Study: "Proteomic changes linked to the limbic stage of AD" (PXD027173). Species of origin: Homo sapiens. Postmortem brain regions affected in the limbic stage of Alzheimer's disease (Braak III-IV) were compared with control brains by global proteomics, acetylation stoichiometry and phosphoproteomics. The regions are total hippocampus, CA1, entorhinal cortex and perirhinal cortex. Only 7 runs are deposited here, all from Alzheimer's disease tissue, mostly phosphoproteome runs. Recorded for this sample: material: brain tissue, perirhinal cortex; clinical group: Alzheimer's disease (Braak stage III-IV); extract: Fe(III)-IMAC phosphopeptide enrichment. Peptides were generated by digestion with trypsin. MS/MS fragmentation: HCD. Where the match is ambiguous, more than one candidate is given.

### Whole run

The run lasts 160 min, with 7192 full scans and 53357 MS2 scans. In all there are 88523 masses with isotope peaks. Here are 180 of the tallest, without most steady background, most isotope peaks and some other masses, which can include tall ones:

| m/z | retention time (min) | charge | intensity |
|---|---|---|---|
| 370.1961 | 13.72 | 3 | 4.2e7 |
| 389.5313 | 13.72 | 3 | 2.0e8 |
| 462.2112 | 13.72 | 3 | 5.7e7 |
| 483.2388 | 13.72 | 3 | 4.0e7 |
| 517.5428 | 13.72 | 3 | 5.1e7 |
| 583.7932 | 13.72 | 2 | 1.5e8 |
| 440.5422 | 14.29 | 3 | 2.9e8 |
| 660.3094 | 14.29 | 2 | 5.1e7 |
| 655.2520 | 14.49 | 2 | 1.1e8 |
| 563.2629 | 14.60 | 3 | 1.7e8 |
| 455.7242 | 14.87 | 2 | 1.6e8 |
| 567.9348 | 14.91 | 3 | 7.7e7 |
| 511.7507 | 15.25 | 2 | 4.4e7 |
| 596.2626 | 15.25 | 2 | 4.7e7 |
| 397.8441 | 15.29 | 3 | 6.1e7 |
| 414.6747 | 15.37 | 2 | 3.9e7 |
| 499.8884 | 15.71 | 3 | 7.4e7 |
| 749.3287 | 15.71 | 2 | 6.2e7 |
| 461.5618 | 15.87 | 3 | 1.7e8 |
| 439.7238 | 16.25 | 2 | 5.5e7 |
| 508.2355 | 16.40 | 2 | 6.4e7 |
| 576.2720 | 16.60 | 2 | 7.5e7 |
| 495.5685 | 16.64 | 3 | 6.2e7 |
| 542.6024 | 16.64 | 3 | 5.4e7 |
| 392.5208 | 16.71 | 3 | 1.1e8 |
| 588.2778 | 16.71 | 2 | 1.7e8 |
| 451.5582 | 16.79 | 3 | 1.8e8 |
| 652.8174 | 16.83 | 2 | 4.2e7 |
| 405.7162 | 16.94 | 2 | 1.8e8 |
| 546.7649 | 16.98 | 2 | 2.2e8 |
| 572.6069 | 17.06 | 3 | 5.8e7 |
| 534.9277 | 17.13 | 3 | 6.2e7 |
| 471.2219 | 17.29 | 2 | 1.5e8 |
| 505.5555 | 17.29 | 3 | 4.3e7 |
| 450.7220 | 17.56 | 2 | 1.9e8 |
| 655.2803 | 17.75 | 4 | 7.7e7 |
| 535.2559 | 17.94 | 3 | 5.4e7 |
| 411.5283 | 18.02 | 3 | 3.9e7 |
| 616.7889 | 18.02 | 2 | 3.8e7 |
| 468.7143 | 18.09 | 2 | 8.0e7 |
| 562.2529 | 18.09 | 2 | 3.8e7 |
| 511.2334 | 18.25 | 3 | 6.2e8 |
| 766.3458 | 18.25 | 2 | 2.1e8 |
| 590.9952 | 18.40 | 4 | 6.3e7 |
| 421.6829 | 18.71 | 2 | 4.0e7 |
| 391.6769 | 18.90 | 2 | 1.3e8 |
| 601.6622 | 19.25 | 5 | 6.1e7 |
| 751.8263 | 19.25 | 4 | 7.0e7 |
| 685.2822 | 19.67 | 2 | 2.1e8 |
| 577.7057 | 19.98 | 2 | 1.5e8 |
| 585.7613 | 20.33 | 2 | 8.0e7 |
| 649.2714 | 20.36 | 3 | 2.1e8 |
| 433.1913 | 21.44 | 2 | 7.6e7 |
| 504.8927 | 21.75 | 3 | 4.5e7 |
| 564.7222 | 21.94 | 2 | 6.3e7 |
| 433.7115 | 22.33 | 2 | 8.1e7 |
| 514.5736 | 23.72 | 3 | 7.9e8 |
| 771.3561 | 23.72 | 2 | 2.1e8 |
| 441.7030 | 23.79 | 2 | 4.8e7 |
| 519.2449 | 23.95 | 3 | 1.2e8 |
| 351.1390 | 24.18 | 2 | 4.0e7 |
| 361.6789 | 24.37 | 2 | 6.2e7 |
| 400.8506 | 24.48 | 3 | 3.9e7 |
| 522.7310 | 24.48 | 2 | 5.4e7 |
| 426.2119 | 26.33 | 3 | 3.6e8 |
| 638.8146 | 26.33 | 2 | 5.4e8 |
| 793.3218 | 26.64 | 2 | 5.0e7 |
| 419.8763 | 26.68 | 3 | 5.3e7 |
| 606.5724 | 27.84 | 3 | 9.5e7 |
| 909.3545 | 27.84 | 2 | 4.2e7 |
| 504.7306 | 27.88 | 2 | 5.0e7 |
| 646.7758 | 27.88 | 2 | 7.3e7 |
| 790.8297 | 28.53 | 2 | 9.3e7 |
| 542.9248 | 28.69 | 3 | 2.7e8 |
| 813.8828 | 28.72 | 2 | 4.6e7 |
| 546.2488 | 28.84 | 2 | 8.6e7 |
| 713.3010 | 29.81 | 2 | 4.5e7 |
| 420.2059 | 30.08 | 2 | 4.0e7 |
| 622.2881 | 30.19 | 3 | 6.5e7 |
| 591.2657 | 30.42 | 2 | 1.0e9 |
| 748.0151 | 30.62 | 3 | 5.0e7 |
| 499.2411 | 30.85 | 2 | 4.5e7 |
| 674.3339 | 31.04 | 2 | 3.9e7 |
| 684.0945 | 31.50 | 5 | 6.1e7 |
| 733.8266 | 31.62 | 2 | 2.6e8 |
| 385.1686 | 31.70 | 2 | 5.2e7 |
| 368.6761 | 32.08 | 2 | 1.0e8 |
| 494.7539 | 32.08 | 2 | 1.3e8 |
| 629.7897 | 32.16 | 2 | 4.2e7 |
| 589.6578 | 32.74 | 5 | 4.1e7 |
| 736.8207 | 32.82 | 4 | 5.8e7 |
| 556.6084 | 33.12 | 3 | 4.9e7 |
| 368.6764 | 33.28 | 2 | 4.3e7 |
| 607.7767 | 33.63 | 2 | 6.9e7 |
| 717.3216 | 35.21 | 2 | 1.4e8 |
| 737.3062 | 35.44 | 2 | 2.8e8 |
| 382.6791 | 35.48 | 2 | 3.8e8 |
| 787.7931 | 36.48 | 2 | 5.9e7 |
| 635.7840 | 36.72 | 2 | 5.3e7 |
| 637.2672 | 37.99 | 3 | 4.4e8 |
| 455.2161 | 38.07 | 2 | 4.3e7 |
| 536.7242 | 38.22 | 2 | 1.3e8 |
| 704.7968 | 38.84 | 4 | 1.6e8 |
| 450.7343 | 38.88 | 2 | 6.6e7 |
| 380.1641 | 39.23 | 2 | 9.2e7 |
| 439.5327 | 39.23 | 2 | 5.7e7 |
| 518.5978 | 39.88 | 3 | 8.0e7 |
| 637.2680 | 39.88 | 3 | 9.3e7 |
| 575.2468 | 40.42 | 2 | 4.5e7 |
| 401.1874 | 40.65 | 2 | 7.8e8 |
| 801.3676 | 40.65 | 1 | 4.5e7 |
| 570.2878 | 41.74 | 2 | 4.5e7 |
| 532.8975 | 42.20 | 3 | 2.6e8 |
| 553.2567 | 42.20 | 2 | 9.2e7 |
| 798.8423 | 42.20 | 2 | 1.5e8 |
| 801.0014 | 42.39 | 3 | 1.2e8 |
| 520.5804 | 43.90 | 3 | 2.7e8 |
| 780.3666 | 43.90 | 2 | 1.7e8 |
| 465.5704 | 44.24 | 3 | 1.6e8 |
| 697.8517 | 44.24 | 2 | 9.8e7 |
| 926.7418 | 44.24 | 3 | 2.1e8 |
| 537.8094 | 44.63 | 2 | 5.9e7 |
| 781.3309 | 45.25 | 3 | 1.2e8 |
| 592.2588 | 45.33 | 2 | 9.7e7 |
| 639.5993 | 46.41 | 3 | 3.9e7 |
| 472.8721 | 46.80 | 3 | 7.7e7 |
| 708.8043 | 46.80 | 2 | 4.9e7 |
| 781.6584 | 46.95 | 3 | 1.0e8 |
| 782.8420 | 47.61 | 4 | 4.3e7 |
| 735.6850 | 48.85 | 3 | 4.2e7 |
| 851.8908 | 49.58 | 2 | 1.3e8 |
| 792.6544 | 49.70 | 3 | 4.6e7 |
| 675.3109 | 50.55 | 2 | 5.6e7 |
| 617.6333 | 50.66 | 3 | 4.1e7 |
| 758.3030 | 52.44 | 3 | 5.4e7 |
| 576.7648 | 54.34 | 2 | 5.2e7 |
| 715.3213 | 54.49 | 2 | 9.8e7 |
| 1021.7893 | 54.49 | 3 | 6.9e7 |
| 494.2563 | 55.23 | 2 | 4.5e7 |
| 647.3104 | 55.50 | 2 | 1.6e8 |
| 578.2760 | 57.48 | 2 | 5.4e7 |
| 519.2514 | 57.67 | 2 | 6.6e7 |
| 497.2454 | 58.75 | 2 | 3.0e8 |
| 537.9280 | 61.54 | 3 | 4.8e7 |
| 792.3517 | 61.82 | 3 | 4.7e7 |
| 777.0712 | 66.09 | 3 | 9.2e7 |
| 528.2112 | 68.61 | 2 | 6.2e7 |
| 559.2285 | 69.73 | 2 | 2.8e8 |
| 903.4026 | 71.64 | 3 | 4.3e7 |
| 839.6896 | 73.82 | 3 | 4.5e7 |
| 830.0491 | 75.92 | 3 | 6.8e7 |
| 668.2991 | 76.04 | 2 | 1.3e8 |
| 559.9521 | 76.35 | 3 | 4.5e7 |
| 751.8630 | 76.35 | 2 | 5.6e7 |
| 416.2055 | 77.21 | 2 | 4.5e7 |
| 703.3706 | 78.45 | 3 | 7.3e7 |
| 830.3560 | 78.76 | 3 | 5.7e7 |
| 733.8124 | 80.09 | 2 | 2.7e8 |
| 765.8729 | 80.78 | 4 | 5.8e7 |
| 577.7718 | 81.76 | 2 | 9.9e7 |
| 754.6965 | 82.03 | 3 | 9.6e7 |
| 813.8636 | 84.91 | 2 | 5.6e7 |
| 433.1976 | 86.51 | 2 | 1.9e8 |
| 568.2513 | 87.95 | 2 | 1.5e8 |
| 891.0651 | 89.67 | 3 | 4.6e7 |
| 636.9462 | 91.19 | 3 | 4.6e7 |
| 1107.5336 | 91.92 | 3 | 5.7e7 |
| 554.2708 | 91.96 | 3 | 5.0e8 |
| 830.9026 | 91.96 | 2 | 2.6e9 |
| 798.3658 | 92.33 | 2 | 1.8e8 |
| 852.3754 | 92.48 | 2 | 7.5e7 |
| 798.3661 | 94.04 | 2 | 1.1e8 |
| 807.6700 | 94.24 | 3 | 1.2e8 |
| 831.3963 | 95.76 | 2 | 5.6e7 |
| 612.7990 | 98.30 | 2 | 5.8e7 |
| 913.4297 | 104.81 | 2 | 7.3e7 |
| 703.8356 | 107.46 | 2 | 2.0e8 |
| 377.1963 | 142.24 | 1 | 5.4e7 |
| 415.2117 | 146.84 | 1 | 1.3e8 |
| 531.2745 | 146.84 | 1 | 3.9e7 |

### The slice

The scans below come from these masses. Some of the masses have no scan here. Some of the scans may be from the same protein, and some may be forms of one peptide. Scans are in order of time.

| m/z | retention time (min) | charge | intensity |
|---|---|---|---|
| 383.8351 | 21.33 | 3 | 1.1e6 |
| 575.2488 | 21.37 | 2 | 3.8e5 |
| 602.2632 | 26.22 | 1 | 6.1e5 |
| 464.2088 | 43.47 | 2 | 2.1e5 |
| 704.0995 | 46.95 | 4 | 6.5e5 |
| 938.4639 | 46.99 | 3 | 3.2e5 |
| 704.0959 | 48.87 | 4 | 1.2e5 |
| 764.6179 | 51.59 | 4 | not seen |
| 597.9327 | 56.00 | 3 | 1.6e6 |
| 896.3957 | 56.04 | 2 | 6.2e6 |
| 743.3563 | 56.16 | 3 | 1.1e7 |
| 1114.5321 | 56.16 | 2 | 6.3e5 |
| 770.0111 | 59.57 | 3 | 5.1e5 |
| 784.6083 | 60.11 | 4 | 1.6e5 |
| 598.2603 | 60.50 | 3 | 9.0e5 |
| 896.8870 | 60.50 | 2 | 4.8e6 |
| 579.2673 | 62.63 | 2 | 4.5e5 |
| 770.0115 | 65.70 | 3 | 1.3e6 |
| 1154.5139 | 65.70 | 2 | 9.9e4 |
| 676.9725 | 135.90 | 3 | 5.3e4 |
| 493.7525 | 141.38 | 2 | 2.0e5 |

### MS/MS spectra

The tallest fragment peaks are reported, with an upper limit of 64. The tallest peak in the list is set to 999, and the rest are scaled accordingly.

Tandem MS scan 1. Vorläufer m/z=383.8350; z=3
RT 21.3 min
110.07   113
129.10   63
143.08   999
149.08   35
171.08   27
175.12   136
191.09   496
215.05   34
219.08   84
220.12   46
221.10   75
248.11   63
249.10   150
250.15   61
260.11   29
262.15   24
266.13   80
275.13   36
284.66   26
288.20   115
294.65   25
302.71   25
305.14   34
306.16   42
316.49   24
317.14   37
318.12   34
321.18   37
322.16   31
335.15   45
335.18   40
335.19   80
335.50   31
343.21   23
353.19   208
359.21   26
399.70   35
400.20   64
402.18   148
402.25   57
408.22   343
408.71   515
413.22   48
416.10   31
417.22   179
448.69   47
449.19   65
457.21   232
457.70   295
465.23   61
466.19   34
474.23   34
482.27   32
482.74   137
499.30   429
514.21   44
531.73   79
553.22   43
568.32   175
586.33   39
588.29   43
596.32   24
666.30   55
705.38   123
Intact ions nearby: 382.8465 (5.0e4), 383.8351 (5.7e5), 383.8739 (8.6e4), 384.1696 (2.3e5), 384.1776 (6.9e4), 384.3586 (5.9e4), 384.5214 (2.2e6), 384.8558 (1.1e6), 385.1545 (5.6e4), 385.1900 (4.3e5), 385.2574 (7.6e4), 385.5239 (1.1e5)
Likeliest peptide: SMQHS(ph)PNLR (confidence 0.99)
Protein: Isoform 2 of Nebulette (NEBL, O76041-2) (or a close relative)
Marked peaks:
imm. H: 110.07
y1: 175.12
a2: 191.09
b2: 219.08
y4 2+: 250.15
int MQ: 260.11
int QH: 266.13
y5-H3PO4 2+: 284.66
y2: 288.20
y6-H3PO4 2+: 353.19
y6 2+: 402.18
y3: 402.25
y7-H3PO4 2+: 417.22
y7-H2O 2+: 457.21
y7-NH3 2+: 457.70
b4-H2O: 466.19
y4-NH3: 482.27
y8-H3PO4 2+: 482.74
y4: 499.30
y8 2+: 531.73
b5-H3PO4: 553.22
y5-H3PO4: 568.32
y5: 666.30
y6-H3PO4: 705.38

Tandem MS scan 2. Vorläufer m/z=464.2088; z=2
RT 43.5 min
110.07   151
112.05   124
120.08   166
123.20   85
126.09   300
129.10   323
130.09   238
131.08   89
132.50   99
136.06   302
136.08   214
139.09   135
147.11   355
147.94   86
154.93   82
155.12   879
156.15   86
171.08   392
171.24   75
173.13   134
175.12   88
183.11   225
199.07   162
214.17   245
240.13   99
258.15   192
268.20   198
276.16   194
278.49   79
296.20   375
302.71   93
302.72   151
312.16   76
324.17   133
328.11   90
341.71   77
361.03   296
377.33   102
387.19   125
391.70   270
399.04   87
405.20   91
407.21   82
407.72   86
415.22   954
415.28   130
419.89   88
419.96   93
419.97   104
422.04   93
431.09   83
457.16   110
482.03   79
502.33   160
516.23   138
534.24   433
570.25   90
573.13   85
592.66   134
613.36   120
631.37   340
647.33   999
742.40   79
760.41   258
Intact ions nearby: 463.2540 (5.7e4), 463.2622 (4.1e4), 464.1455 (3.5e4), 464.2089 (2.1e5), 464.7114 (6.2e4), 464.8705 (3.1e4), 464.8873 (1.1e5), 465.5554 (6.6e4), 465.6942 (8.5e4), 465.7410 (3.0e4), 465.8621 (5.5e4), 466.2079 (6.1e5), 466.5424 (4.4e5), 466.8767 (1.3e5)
Likeliest peptide: S(ph)LLEEEK (confidence 0.95)
Protein: NACHT and WD repeat domain-containing protein 2 (NWD2, Q9ULI1)
Marked peaks:
y1-H2O: 129.10
y1-NH3: 130.09
y1: 147.11
b2-H3PO4: 183.11
y2-H2O: 258.15
y2: 276.16
b3-H3PO4: 296.20
y5 2+: 324.17
y3-H2O: 387.19
y3: 405.20
precursor-H3PO4 2+: 415.22
y4-H2O: 516.23
y4: 534.24
y5: 647.33
y6-H2O: 742.40
y6: 760.41

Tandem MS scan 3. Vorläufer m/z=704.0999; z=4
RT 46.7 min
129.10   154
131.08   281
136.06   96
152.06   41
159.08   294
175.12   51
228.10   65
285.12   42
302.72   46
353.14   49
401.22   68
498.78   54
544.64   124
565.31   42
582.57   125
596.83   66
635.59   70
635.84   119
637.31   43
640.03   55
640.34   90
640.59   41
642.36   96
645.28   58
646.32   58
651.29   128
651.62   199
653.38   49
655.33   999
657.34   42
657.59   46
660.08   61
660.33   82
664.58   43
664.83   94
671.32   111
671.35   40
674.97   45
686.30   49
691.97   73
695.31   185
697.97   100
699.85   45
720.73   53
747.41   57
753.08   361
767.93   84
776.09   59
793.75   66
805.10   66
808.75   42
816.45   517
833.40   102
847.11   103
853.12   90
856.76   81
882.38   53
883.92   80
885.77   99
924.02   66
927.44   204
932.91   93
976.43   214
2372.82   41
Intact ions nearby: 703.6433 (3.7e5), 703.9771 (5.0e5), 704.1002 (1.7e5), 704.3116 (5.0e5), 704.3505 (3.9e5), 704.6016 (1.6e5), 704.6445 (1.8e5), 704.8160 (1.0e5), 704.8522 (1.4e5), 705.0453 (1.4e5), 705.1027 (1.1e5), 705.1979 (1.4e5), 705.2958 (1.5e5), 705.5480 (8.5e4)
Likeliest peptide: ASSGSS(ph)PNQASKPGATLASQPRPPVQGR (confidence 0.55) or ASS(ph)GSSPNQASKPGATLASQPRPPVQGR (confidence 0.20) or ASSGS(ph)SPNQASKPGATLASQPRPPVQGR (confidence 0.10)
Too few site-determining ions to place the modification firmly.
Protein: Synapsin-3 (SYN3, O14994)
Marked peaks, taking the likeliest candidate:
a2: 131.08
b2: 159.08
y1: 175.12
b3-H2O: 228.10
b4-H2O: 285.12
y16 3+: 544.64
y11 2+: 596.83
y19 3+: 640.03
y6: 653.38
y26 4+: 664.58
y26 4+ 13C: 664.83
precursor-NH3 4+: 699.85
y21 3+: 720.73
y22 3+: 753.08
y15 2+: 767.93
y23 3+: 808.75
y16 2+: 816.45
y25 3+: 856.76
y26 3+: 885.77
y18 2+: 924.02

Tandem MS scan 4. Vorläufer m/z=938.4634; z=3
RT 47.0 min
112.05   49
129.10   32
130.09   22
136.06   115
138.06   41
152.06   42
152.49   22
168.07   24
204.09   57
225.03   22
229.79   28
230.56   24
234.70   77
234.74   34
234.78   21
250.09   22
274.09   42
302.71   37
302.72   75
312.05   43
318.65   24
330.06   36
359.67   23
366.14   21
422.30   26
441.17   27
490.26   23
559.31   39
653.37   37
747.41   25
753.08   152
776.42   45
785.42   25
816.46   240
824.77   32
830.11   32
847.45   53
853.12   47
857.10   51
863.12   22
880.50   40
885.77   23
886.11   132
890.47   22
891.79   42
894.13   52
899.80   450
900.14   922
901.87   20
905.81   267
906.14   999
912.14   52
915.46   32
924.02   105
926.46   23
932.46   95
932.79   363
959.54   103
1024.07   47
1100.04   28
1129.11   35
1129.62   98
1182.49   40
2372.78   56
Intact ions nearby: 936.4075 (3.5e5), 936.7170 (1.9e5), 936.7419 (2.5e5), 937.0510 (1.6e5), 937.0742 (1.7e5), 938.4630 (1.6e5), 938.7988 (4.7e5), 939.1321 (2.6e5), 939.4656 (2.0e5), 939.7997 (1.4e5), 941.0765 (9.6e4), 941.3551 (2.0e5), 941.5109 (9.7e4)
Likeliest peptide: ASSGSS(ph)PNQASKPGATLASQPRPPVQGR (confidence 0.25) or ASSGS(ph)SPNQASKPGATLASQPRPPVQGR (confidence 0.10) or AS(ph)SGSSPNQASKPGATLASQPRPPVQGR (confidence 0.10) or ASS(ph)GSSPNQASKPGATLASQPRPPVQGR (confidence 0.10)
Too few site-determining ions to place the modification firmly.
Protein: Synapsin-3 (SYN3, O14994), if the peptide is right
Marked peaks, taking the likeliest candidate:
y6: 653.37
y16 2+: 816.46
y17 2+: 880.50
y26 3+: 885.77
precursor-H3PO4 3+: 905.81
y18 2+: 924.02
precursor-H2O 3+: 932.46
precursor-NH3 3+: 932.79
y19 2+: 959.54
y22 2+: 1129.11
b12: 1182.49

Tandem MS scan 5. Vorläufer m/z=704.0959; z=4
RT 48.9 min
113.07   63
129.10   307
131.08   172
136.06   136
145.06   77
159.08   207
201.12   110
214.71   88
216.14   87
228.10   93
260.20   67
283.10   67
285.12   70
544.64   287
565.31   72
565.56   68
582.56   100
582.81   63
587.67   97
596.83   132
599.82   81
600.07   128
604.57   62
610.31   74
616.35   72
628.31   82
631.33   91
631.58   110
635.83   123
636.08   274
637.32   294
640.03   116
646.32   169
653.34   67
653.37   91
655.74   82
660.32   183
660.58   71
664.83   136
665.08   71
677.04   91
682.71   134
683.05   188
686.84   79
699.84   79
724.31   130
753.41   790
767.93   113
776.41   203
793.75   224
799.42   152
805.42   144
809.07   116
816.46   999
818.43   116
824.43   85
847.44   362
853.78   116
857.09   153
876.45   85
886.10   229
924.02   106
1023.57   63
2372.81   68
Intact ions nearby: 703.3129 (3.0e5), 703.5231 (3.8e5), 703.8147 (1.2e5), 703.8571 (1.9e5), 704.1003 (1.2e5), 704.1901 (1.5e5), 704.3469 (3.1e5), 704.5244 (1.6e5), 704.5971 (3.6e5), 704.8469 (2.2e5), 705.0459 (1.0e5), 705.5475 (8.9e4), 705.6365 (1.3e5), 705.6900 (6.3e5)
Likeliest peptide: ASSGSS(ph)PNQASKPGATLASQPRPPVQGR (confidence 0.55) or ASS(ph)GSSPNQASKPGATLASQPRPPVQGR (confidence 0.20) or ASSGS(ph)SPNQASKPGATLASQPRPPVQGR (confidence 0.10)
Too few site-determining ions to place the modification firmly.
Protein: Synapsin-3 (SYN3, O14994)
Marked peaks, taking the likeliest candidate:
a2: 131.08
b2: 159.08
b3-H2O: 228.10
b4-H2O: 285.12
y16 3+: 544.64
y11 2+: 596.83
y18 3+: 616.35
y19 3+: 640.03
y6: 653.37
y20 3+: 682.71
y20 3+ 13C: 683.05
precursor-NH3 4+: 699.84
y15 2+: 767.93
y16 2+: 816.46
y18 2+: 924.02
y20 2+: 1023.57

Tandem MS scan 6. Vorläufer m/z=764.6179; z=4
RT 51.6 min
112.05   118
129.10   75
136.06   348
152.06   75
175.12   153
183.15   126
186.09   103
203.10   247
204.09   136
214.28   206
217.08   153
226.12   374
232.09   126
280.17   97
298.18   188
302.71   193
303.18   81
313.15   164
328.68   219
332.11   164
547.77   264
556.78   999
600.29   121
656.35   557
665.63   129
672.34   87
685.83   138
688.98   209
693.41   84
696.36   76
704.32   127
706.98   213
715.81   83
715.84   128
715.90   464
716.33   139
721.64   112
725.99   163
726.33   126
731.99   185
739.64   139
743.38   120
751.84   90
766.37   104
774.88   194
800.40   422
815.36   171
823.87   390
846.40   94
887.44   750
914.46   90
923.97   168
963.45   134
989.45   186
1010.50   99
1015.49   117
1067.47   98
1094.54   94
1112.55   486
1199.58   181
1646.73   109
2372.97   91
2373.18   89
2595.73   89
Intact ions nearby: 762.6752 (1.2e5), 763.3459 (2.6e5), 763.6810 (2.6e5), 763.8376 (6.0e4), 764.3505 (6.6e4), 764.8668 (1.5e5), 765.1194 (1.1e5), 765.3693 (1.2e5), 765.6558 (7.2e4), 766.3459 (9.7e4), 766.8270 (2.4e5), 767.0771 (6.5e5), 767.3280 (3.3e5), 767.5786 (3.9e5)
Likeliest peptide: SGSPSQQRLS(ph)PQGQQPLSPQSGSPQQQR (confidence 0.60) or SGSPS(ph)QQRLSPQGQQPLSPQSGSPQQQR (confidence 0.25)
Too few site-determining ions to place the modification firmly.
Protein: Synapsin-3 (SYN3, O14994)
Marked peaks, taking the likeliest candidate:
y1: 175.12
int QG: 186.09
int PQ: 226.12
b3: 232.09
int PLS-H2O: 280.17
int PLS: 298.18
y2: 303.18
int PSQ: 313.15
y5 2+: 328.68
y10-H2O 2+: 547.77
y10 2+: 556.78
y11 2+: 600.29
y5: 656.35
y13-H2O 2+: 696.36
y6: 743.38
b15-H3PO4 2+: 774.88
y7: 800.40
b15-NH3 2+: 815.36
b15 2+: 823.87
y8: 887.44
b18-H2O 2+: 963.45
b10-H3PO4: 1010.50
y9: 1015.49
y10-H2O: 1094.54
y10: 1112.55
y11: 1199.58
b15: 1646.73

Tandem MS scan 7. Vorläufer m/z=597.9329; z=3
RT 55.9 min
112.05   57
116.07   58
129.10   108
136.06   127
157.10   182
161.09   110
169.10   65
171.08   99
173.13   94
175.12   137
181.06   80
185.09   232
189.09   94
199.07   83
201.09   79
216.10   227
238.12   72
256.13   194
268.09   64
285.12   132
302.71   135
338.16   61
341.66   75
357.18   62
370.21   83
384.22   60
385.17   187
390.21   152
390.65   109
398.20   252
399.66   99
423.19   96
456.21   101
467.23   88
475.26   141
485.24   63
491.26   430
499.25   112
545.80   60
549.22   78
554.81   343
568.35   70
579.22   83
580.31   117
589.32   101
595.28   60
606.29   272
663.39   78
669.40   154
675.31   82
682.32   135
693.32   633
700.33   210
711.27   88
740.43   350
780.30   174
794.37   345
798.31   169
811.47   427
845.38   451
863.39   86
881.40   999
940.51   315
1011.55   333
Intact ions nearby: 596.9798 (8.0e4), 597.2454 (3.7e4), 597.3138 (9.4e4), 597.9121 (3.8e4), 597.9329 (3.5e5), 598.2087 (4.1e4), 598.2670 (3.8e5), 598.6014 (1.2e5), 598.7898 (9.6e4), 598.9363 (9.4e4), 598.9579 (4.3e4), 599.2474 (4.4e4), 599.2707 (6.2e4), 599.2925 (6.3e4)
Likeliest peptide: SQS(ph)LTNSLSTSDTSQR (confidence 0.95)
Protein: Synapsin-3 (SYN3, O14994)
Marked peaks:
int ST-CO: 161.09
int ST-H2O: 171.08
y1: 175.12
int ST: 189.09
b2-NH3: 199.07
b2: 216.10
b3-H3PO4: 285.12
y6-H2O 2+: 338.16
y3: 390.21
b4-H3PO4: 398.20
y4: 491.26
b5-H3PO4: 499.25
b5-H2O: 579.22
y5: 606.29
y6-H2O: 675.31
y6: 693.32
b7-H3PO4: 700.33
b6: 711.27
b7-H2O: 780.30
y7: 794.37
b7: 798.31
y8-H2O: 863.39
y8: 881.40

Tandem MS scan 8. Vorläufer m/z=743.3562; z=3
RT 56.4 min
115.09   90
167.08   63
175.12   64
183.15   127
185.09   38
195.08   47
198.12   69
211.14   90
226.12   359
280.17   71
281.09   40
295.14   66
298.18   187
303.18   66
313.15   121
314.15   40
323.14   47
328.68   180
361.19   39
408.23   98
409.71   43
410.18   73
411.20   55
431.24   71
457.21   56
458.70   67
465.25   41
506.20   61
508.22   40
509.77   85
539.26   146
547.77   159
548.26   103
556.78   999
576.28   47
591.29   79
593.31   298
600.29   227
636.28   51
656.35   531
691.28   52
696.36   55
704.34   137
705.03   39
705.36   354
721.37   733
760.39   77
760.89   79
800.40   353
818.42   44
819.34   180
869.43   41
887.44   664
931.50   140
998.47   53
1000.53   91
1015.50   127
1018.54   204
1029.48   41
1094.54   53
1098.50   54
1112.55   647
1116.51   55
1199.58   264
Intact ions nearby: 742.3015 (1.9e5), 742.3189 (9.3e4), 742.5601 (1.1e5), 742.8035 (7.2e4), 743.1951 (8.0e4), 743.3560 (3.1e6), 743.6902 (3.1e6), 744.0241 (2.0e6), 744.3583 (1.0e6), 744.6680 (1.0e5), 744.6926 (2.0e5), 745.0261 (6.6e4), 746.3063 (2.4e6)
Likeliest peptide: LS(ph)PQGQQPLSPQSGSPQQQR (confidence 0.99)
Protein: Synapsin-3 (SYN3, O14994)
Marked peaks:
int SP-H2O: 167.08
y1: 175.12
int PL-CO: 183.15
int SP: 185.09
int PQ-CO: 198.12
int PL: 211.14
int PQ: 226.12
b3-H3PO4: 280.17
b2: 281.09
int SPQ-H2O: 295.14
int PLS: 298.18
y2: 303.18
int SPQ: 313.15
int QGQ: 314.15
y5 2+: 328.68
b4-H3PO4: 408.23
int PQGQ: 411.20
y3: 431.24
int PQSGS: 457.21
b5-H3PO4: 465.25
b4: 506.20
int PQGQQ: 539.26
y10-H2O 2+: 547.77
y10-NH3 2+: 548.26
y10 2+: 556.78
y11-H2O 2+: 591.29
b6-H3PO4: 593.31
y11 2+: 600.29
y5: 656.35
b6: 691.28
y13-H2O 2+: 696.36
y13 2+: 705.36
b7-H3PO4: 721.37
y14-H2O 2+: 760.39
y14-H2O 2+ 13C: 760.89
y7: 800.40
b8-H3PO4: 818.42
b7: 819.34
y8-H2O: 869.43
y8: 887.44
b9-H3PO4: 931.50
y9-NH3: 998.47
y9: 1015.50
b10-H3PO4: 1018.54
b9: 1029.48
y10-H2O: 1094.54
b10-H2O: 1098.50
y10: 1112.55
b10: 1116.51
y11: 1199.58

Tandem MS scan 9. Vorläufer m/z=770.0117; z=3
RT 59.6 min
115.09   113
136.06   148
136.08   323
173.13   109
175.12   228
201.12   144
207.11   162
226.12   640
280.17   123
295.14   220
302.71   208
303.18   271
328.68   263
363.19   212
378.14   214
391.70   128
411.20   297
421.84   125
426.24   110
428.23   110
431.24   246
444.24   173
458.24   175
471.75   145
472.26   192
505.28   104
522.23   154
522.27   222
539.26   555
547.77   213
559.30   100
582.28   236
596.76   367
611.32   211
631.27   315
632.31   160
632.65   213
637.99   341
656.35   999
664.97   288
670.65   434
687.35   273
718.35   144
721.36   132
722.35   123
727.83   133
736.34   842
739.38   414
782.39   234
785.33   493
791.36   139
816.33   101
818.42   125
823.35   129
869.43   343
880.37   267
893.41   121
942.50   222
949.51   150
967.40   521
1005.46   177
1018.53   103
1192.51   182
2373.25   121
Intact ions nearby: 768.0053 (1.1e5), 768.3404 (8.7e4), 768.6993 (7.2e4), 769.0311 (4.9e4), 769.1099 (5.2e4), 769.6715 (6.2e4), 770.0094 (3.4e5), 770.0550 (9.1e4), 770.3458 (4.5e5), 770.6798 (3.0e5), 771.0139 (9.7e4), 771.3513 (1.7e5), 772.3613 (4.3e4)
Against scan 8, this peptide measures about 79.97 Da heavier. Shared peaks include that scan's y1, y2, y3, y5 and y5 2+. Moved by the same mass, divided by the ion's charge: scan 8's y7 to 880.37, y8 to 967.40, y10 to 1192.51, y10 2+ to 596.76.
Likeliest peptide: LSPQGQQPLS(ph)PQSGS(ph)PQQQR (confidence 0.99)
Protein: Synapsin-3 (SYN3, O14994)
Marked peaks:
a2: 173.13
y1: 175.12
b2: 201.12
int PQ: 226.12
b3-H2O: 280.17
y2: 303.18
y5 2+: 328.68
y6-H3PO4 2+: 363.19
int PLS(ph): 378.14
y7-H3PO4 2+: 391.70
int PQGQ: 411.20
b4: 426.24
y3: 431.24
int PQGQQ: 539.26
y10-H3PO4 2+: 547.77
y4: 559.30
y10 2+: 596.76
b6: 611.32
y11-H3PO4 2+: 631.27
y5: 656.35
b7-H2O: 721.36
b7-NH3: 722.35
y13-H3PO4 2+: 736.34
b7: 739.38
y7-H3PO4: 782.39
y13 2+: 785.33
b8-H2O: 818.42
y6: 823.35
y8-H3PO4: 869.43
y7: 880.37
b9: 949.51
y8: 967.40
y18-H3PO4 2+: 1005.46
b10-H3PO4: 1018.53
y10: 1192.51

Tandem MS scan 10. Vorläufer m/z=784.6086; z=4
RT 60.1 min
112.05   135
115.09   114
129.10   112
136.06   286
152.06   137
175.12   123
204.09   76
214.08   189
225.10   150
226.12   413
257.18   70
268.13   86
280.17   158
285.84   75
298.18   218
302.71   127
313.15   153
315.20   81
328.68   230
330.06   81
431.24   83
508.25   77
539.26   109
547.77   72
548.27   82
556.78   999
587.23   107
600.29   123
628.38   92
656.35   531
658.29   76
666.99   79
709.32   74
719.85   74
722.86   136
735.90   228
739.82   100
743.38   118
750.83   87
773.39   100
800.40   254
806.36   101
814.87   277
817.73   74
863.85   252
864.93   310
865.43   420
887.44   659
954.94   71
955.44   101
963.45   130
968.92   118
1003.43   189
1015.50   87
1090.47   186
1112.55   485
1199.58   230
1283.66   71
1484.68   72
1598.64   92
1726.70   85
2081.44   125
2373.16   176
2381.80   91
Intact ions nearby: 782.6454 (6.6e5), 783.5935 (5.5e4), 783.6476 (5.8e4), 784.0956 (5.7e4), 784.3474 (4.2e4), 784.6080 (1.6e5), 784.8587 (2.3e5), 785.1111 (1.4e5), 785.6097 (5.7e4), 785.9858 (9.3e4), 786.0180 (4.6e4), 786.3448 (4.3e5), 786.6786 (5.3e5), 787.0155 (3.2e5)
Likeliest peptide: SGS(ph)PSQQRLS(ph)PQGQQPLSPQSGSPQQQR (confidence 0.40) or SGS(ph)PS(ph)QQRLSPQGQQPLSPQSGSPQQQR (confidence 0.40) or S(ph)GSPS(ph)QQRLSPQGQQPLSPQSGSPQQQR (confidence 0.05)
Too few site-determining ions to place the modification firmly.
Protein: Synapsin-3 (SYN3, O14994)
Marked peaks, taking the likeliest candidate:
y1: 175.12
b3-H3PO4: 214.08
int PQ: 226.12
int PLS-H2O: 280.17
int PLS: 298.18
int PSQ: 313.15
y5 2+: 328.68
y3: 431.24
y9 2+: 508.25
int PQGQQ: 539.26
y10-H2O 2+: 547.77
y10-NH3 2+: 548.27
y10 2+: 556.78
y11 2+: 600.29
y5: 656.35
b12-H3PO4 2+: 658.29
y6: 743.38
b14-H3PO4 2+: 750.83
y7: 800.40
b15-H3PO4 2+: 814.87
b15 2+: 863.85
y8: 887.44
b18-H3PO4 2+: 963.45
b17 2+: 968.92
b9-H2O: 1003.43
y9: 1015.50
b10-H3PO4: 1090.47
y10: 1112.55
y11: 1199.58
b14: 1598.64
b15: 1726.70

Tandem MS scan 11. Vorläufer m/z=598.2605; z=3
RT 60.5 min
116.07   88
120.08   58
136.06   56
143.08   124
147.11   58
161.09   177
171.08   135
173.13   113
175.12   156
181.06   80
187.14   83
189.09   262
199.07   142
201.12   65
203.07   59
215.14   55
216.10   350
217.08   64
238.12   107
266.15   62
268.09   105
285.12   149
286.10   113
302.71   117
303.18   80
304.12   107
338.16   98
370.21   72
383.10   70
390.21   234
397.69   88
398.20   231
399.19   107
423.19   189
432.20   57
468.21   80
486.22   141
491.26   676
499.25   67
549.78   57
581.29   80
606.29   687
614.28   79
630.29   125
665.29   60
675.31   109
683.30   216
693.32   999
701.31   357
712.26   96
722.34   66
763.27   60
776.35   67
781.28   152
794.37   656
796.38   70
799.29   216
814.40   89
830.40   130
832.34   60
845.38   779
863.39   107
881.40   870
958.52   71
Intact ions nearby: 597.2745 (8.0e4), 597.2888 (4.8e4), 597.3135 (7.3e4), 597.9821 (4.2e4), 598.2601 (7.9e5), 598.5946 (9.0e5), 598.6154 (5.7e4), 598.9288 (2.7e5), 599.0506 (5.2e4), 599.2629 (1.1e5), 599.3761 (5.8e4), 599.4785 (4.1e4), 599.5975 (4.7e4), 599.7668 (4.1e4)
Relative to scan 7, this peptide measures about 0.98 Da heavier. Shared peaks include scan 7's b2, y1, y3, y4, y5, y6, y7 and y8. Moved by the same mass: scan 7's b6 to 712.26, b7 to 799.29.
Likeliest peptide: SQS(ph)LTN(deam)SLSTSDTSQR (confidence 0.90)
Protein: Synapsin-3 (SYN3, O14994)
Marked peaks:
int ST-CO: 161.09
int ST-H2O: 171.08
int SL-CO: 173.13
y1: 175.12
int LT-CO: 187.14
int ST: 189.09
b2-NH3: 199.07
int SL: 201.12
int N(deam)S: 203.07
int LT: 215.14
b2: 216.10
int TN(deam): 217.08
b3-H3PO4: 285.12
int TN(deam)S-H2O: 286.10
y2: 303.18
int TN(deam)S: 304.12
y6-H2O 2+: 338.16
b3: 383.10
y3: 390.21
y7 2+: 397.69
b4-H3PO4: 398.20
y8-H2O 2+: 432.20
y4: 491.26
b5-H3PO4: 499.25
y5: 606.29
b6-H3PO4: 614.28
y6-H2O: 675.31
y6: 693.32
b7-H3PO4: 701.31
b6: 712.26
y7-H2O: 776.35
b7-H2O: 781.28
y7: 794.37
b7: 799.29
b8-H3PO4: 814.40
y8-H2O: 863.39
y8: 881.40

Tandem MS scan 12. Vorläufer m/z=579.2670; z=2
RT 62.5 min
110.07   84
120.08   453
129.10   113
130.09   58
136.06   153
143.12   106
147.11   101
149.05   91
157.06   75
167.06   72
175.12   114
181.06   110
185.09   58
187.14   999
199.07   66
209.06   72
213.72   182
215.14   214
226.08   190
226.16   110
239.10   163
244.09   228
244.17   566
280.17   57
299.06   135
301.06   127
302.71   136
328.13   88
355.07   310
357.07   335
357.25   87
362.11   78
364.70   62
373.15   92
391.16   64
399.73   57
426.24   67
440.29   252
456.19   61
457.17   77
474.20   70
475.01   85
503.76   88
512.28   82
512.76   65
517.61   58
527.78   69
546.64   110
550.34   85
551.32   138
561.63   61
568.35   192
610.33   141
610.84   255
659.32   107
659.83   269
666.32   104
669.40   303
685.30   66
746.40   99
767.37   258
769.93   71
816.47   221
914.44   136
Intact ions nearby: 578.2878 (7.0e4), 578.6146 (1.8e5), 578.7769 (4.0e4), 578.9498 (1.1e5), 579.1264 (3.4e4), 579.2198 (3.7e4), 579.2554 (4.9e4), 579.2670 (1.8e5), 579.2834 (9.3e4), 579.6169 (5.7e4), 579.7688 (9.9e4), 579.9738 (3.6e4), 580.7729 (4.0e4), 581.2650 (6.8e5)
Likeliest peptide: ENFTQT(ph)LPK (confidence 0.99)
Protein: Protein FAM171B (FAM171B, Q6P995)
Marked peaks:
imm. F: 120.08
y1-H2O: 129.10
y1-NH3: 130.09
y1: 147.11
b2-H2O: 226.08
y2-H2O: 226.16
b2: 244.09
y2: 244.17
y3: 357.25
b3-H2O: 373.15
b3: 391.16
y4-H3PO4: 440.29
b4-H2O: 474.20
y5-H3PO4: 568.35
y5: 666.32
y6-H3PO4: 669.40
y6: 767.37
y7-H3PO4: 816.47
y7: 914.44

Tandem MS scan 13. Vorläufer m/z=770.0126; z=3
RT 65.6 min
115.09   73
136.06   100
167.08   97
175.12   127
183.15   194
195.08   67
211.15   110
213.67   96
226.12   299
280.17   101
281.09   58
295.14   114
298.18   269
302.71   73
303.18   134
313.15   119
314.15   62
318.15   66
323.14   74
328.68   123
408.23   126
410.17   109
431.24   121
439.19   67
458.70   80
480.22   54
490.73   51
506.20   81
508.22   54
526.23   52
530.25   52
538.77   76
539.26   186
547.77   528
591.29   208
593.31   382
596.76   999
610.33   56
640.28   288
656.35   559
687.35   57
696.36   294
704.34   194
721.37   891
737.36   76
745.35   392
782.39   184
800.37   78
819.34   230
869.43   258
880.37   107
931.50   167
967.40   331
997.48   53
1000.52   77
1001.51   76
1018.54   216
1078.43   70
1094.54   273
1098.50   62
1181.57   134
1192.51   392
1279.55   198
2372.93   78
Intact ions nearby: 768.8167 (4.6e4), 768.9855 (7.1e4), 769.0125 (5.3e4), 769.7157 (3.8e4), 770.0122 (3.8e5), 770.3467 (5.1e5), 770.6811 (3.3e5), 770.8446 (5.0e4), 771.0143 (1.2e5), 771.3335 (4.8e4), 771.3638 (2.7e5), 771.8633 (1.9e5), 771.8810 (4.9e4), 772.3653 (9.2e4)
The same precursor as scan 9, but 6 min later. A modification may sit on another residue here, which would move the fragments between the two sites. Shared peaks include scan 9's y2, y3, y5, y5 2+, y7, y8, y10 and y10 2+.
Likeliest peptide: LS(ph)PQGQQPLSPQSGS(ph)PQQQR (confidence 0.99)
Protein: Synapsin-3 (SYN3, O14994)
Marked peaks:
y1: 175.12
int PL-CO: 183.15
int PL: 211.15
int PQ: 226.12
b3-H3PO4: 280.17
b2: 281.09
int SPQ-H2O: 295.14
int PLS: 298.18
y2: 303.18
int SPQ: 313.15
int QGQ: 314.15
y5 2+: 328.68
b4-H3PO4: 408.23
y3: 431.24
b4: 506.20
int PQGQQ: 539.26
y10-H3PO4 2+: 547.77
y11-H3PO4 2+: 591.29
b6-H3PO4: 593.31
y10 2+: 596.76
y11 2+: 640.28
y5: 656.35
y13-H3PO4 2+: 696.36
b7-H3PO4: 721.37
y13 2+: 745.35
y7-H3PO4: 782.39
y14-H2O 2+: 800.37
b7: 819.34
y8-H3PO4: 869.43
y7: 880.37
b9-H3PO4: 931.50
y8: 967.40
y9-H3PO4: 997.48
b10-H3PO4: 1018.54
y9-NH3: 1078.43
y10-H3PO4: 1094.54
b10-H2O: 1098.50
y11-H3PO4: 1181.57
y10: 1192.51
y11: 1279.55

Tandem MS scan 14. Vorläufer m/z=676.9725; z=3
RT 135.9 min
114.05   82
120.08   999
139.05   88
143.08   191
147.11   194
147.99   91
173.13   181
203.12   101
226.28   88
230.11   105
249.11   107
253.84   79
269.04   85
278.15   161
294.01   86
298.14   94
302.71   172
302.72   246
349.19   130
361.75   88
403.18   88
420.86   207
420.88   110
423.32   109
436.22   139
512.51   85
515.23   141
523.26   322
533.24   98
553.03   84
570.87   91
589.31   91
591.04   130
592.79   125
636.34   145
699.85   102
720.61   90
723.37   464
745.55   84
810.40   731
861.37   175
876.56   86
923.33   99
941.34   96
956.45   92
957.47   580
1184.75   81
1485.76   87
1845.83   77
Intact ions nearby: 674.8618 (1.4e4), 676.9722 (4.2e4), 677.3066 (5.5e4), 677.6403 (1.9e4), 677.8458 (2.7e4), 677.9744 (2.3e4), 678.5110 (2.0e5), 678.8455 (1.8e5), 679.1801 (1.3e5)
Likeliest peptide: AASFSS(ph)PGSSLFSSLSSAMK (confidence 0.75) or AASFS(ph)SPGSSLFSSLSSAMK (confidence 0.25)
Too few site-determining ions to place the modification firmly.
Protein: Synapsin-3 (SYN3, O14994)
Marked peaks, taking the likeliest candidate:
imm. F: 120.08
b2: 143.08
y1: 147.11
b3: 230.11
y2: 278.15
y3: 349.19
y4: 436.22
y5: 523.26
b6-H3PO4: 533.24
y6: 636.34
y14 2+: 699.85
y7: 723.37
y8: 810.40
b10-H3PO4: 861.37
b10-H2O: 941.34
y9: 957.47

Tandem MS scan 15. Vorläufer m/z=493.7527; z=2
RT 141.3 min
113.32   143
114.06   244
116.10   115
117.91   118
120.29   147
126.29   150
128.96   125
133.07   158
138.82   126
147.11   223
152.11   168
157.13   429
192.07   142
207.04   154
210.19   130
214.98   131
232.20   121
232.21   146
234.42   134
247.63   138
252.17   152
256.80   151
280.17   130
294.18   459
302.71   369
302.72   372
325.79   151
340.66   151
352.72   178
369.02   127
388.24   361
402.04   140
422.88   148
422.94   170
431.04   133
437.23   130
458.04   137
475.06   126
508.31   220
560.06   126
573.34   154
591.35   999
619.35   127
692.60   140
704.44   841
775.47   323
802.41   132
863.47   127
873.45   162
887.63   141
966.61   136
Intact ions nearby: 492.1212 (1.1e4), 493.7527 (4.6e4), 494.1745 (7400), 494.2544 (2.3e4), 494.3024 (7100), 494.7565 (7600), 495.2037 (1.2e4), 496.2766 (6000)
Likeliest peptide: (ac)-AALT(ph)TLFK (confidence 0.90) or (ac)-AALTT(ph)LFK (confidence 0.05)
Too few site-determining ions to place the modification firmly.
Protein: Cytosolic non-specific dipeptidase (CNDP2, Q96KP4)
Marked peaks, taking the likeliest candidate:
b1: 114.06
y1: 147.11
b3-H2O: 280.17
y2: 294.18
y6-H3PO4 2+: 352.72
y7-H3PO4 2+: 388.24
y7 2+: 437.23
y4: 508.31
y5-H3PO4: 591.35
y6-H3PO4: 704.44
y7-H3PO4: 775.47
y6: 802.41
y7: 873.45

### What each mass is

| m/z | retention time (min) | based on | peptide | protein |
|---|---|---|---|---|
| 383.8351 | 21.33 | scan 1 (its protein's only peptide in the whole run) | SMQHS(ph)PNLR | NEBL (or a close relative) (rests on one peptide) |
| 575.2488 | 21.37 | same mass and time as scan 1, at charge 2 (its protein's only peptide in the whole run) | SMQHS(ph)PNLR | NEBL (or a close relative) (rests on one peptide) |
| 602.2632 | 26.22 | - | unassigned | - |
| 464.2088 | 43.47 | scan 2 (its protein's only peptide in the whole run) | S(ph)LLEEEK | NWD2 (rests on one peptide) |
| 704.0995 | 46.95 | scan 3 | ASSGSS(ph)PNQASKPGATLASQPRPPVQGR (site uncertain) | SYN3 |
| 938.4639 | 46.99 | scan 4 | ASSGSS(ph)PNQASKPGATLASQPRPPVQGR (only a guess) | SYN3, if the peptide is right |
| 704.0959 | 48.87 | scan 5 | ASSGSS(ph)PNQASKPGATLASQPRPPVQGR (site uncertain) | SYN3 |
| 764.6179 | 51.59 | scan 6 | SGSPSQQRLS(ph)PQGQQPLSPQSGSPQQQR (site uncertain) | SYN3 |
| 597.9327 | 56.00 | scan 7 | SQS(ph)LTNSLSTSDTSQR | SYN3 |
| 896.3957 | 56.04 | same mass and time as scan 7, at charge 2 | SQS(ph)LTNSLSTSDTSQR | SYN3 |
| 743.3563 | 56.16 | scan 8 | LS(ph)PQGQQPLSPQSGSPQQQR | SYN3 |
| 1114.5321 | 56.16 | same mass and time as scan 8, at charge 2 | LS(ph)PQGQQPLSPQSGSPQQQR | SYN3 |
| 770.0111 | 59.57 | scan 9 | LSPQGQQPLS(ph)PQSGS(ph)PQQQR | SYN3 |
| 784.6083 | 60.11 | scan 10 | SGS(ph)PSQQRLS(ph)PQGQQPLSPQSGSPQQQR (site uncertain) | SYN3 |
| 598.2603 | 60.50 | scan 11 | SQS(ph)LTN(deam)SLSTSDTSQR | SYN3 |
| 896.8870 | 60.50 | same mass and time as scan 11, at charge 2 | SQS(ph)LTN(deam)SLSTSDTSQR | SYN3 |
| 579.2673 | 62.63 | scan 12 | ENFTQT(ph)LPK | FAM171B |
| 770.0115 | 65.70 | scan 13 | LS(ph)PQGQQPLSPQSGS(ph)PQQQR | SYN3 |
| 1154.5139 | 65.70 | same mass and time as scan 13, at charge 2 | LS(ph)PQGQQPLSPQSGS(ph)PQQQR | SYN3 |
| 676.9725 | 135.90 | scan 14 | AASFSS(ph)PGSSLFSSLSSAMK (site uncertain) | SYN3 |
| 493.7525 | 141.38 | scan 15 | (ac)-AALT(ph)TLFK (site uncertain) | CNDP2 |

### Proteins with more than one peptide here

- Scans 3, 5, 6, 7, 8, 9, 10, 11, 13 and 14: 5 peptides of Synapsin-3 (SYN3, O14994). These scans cover residues 49-68, 453-480, 490-517 and 539-554 of its 580 residues. Scan 4 may belong here too.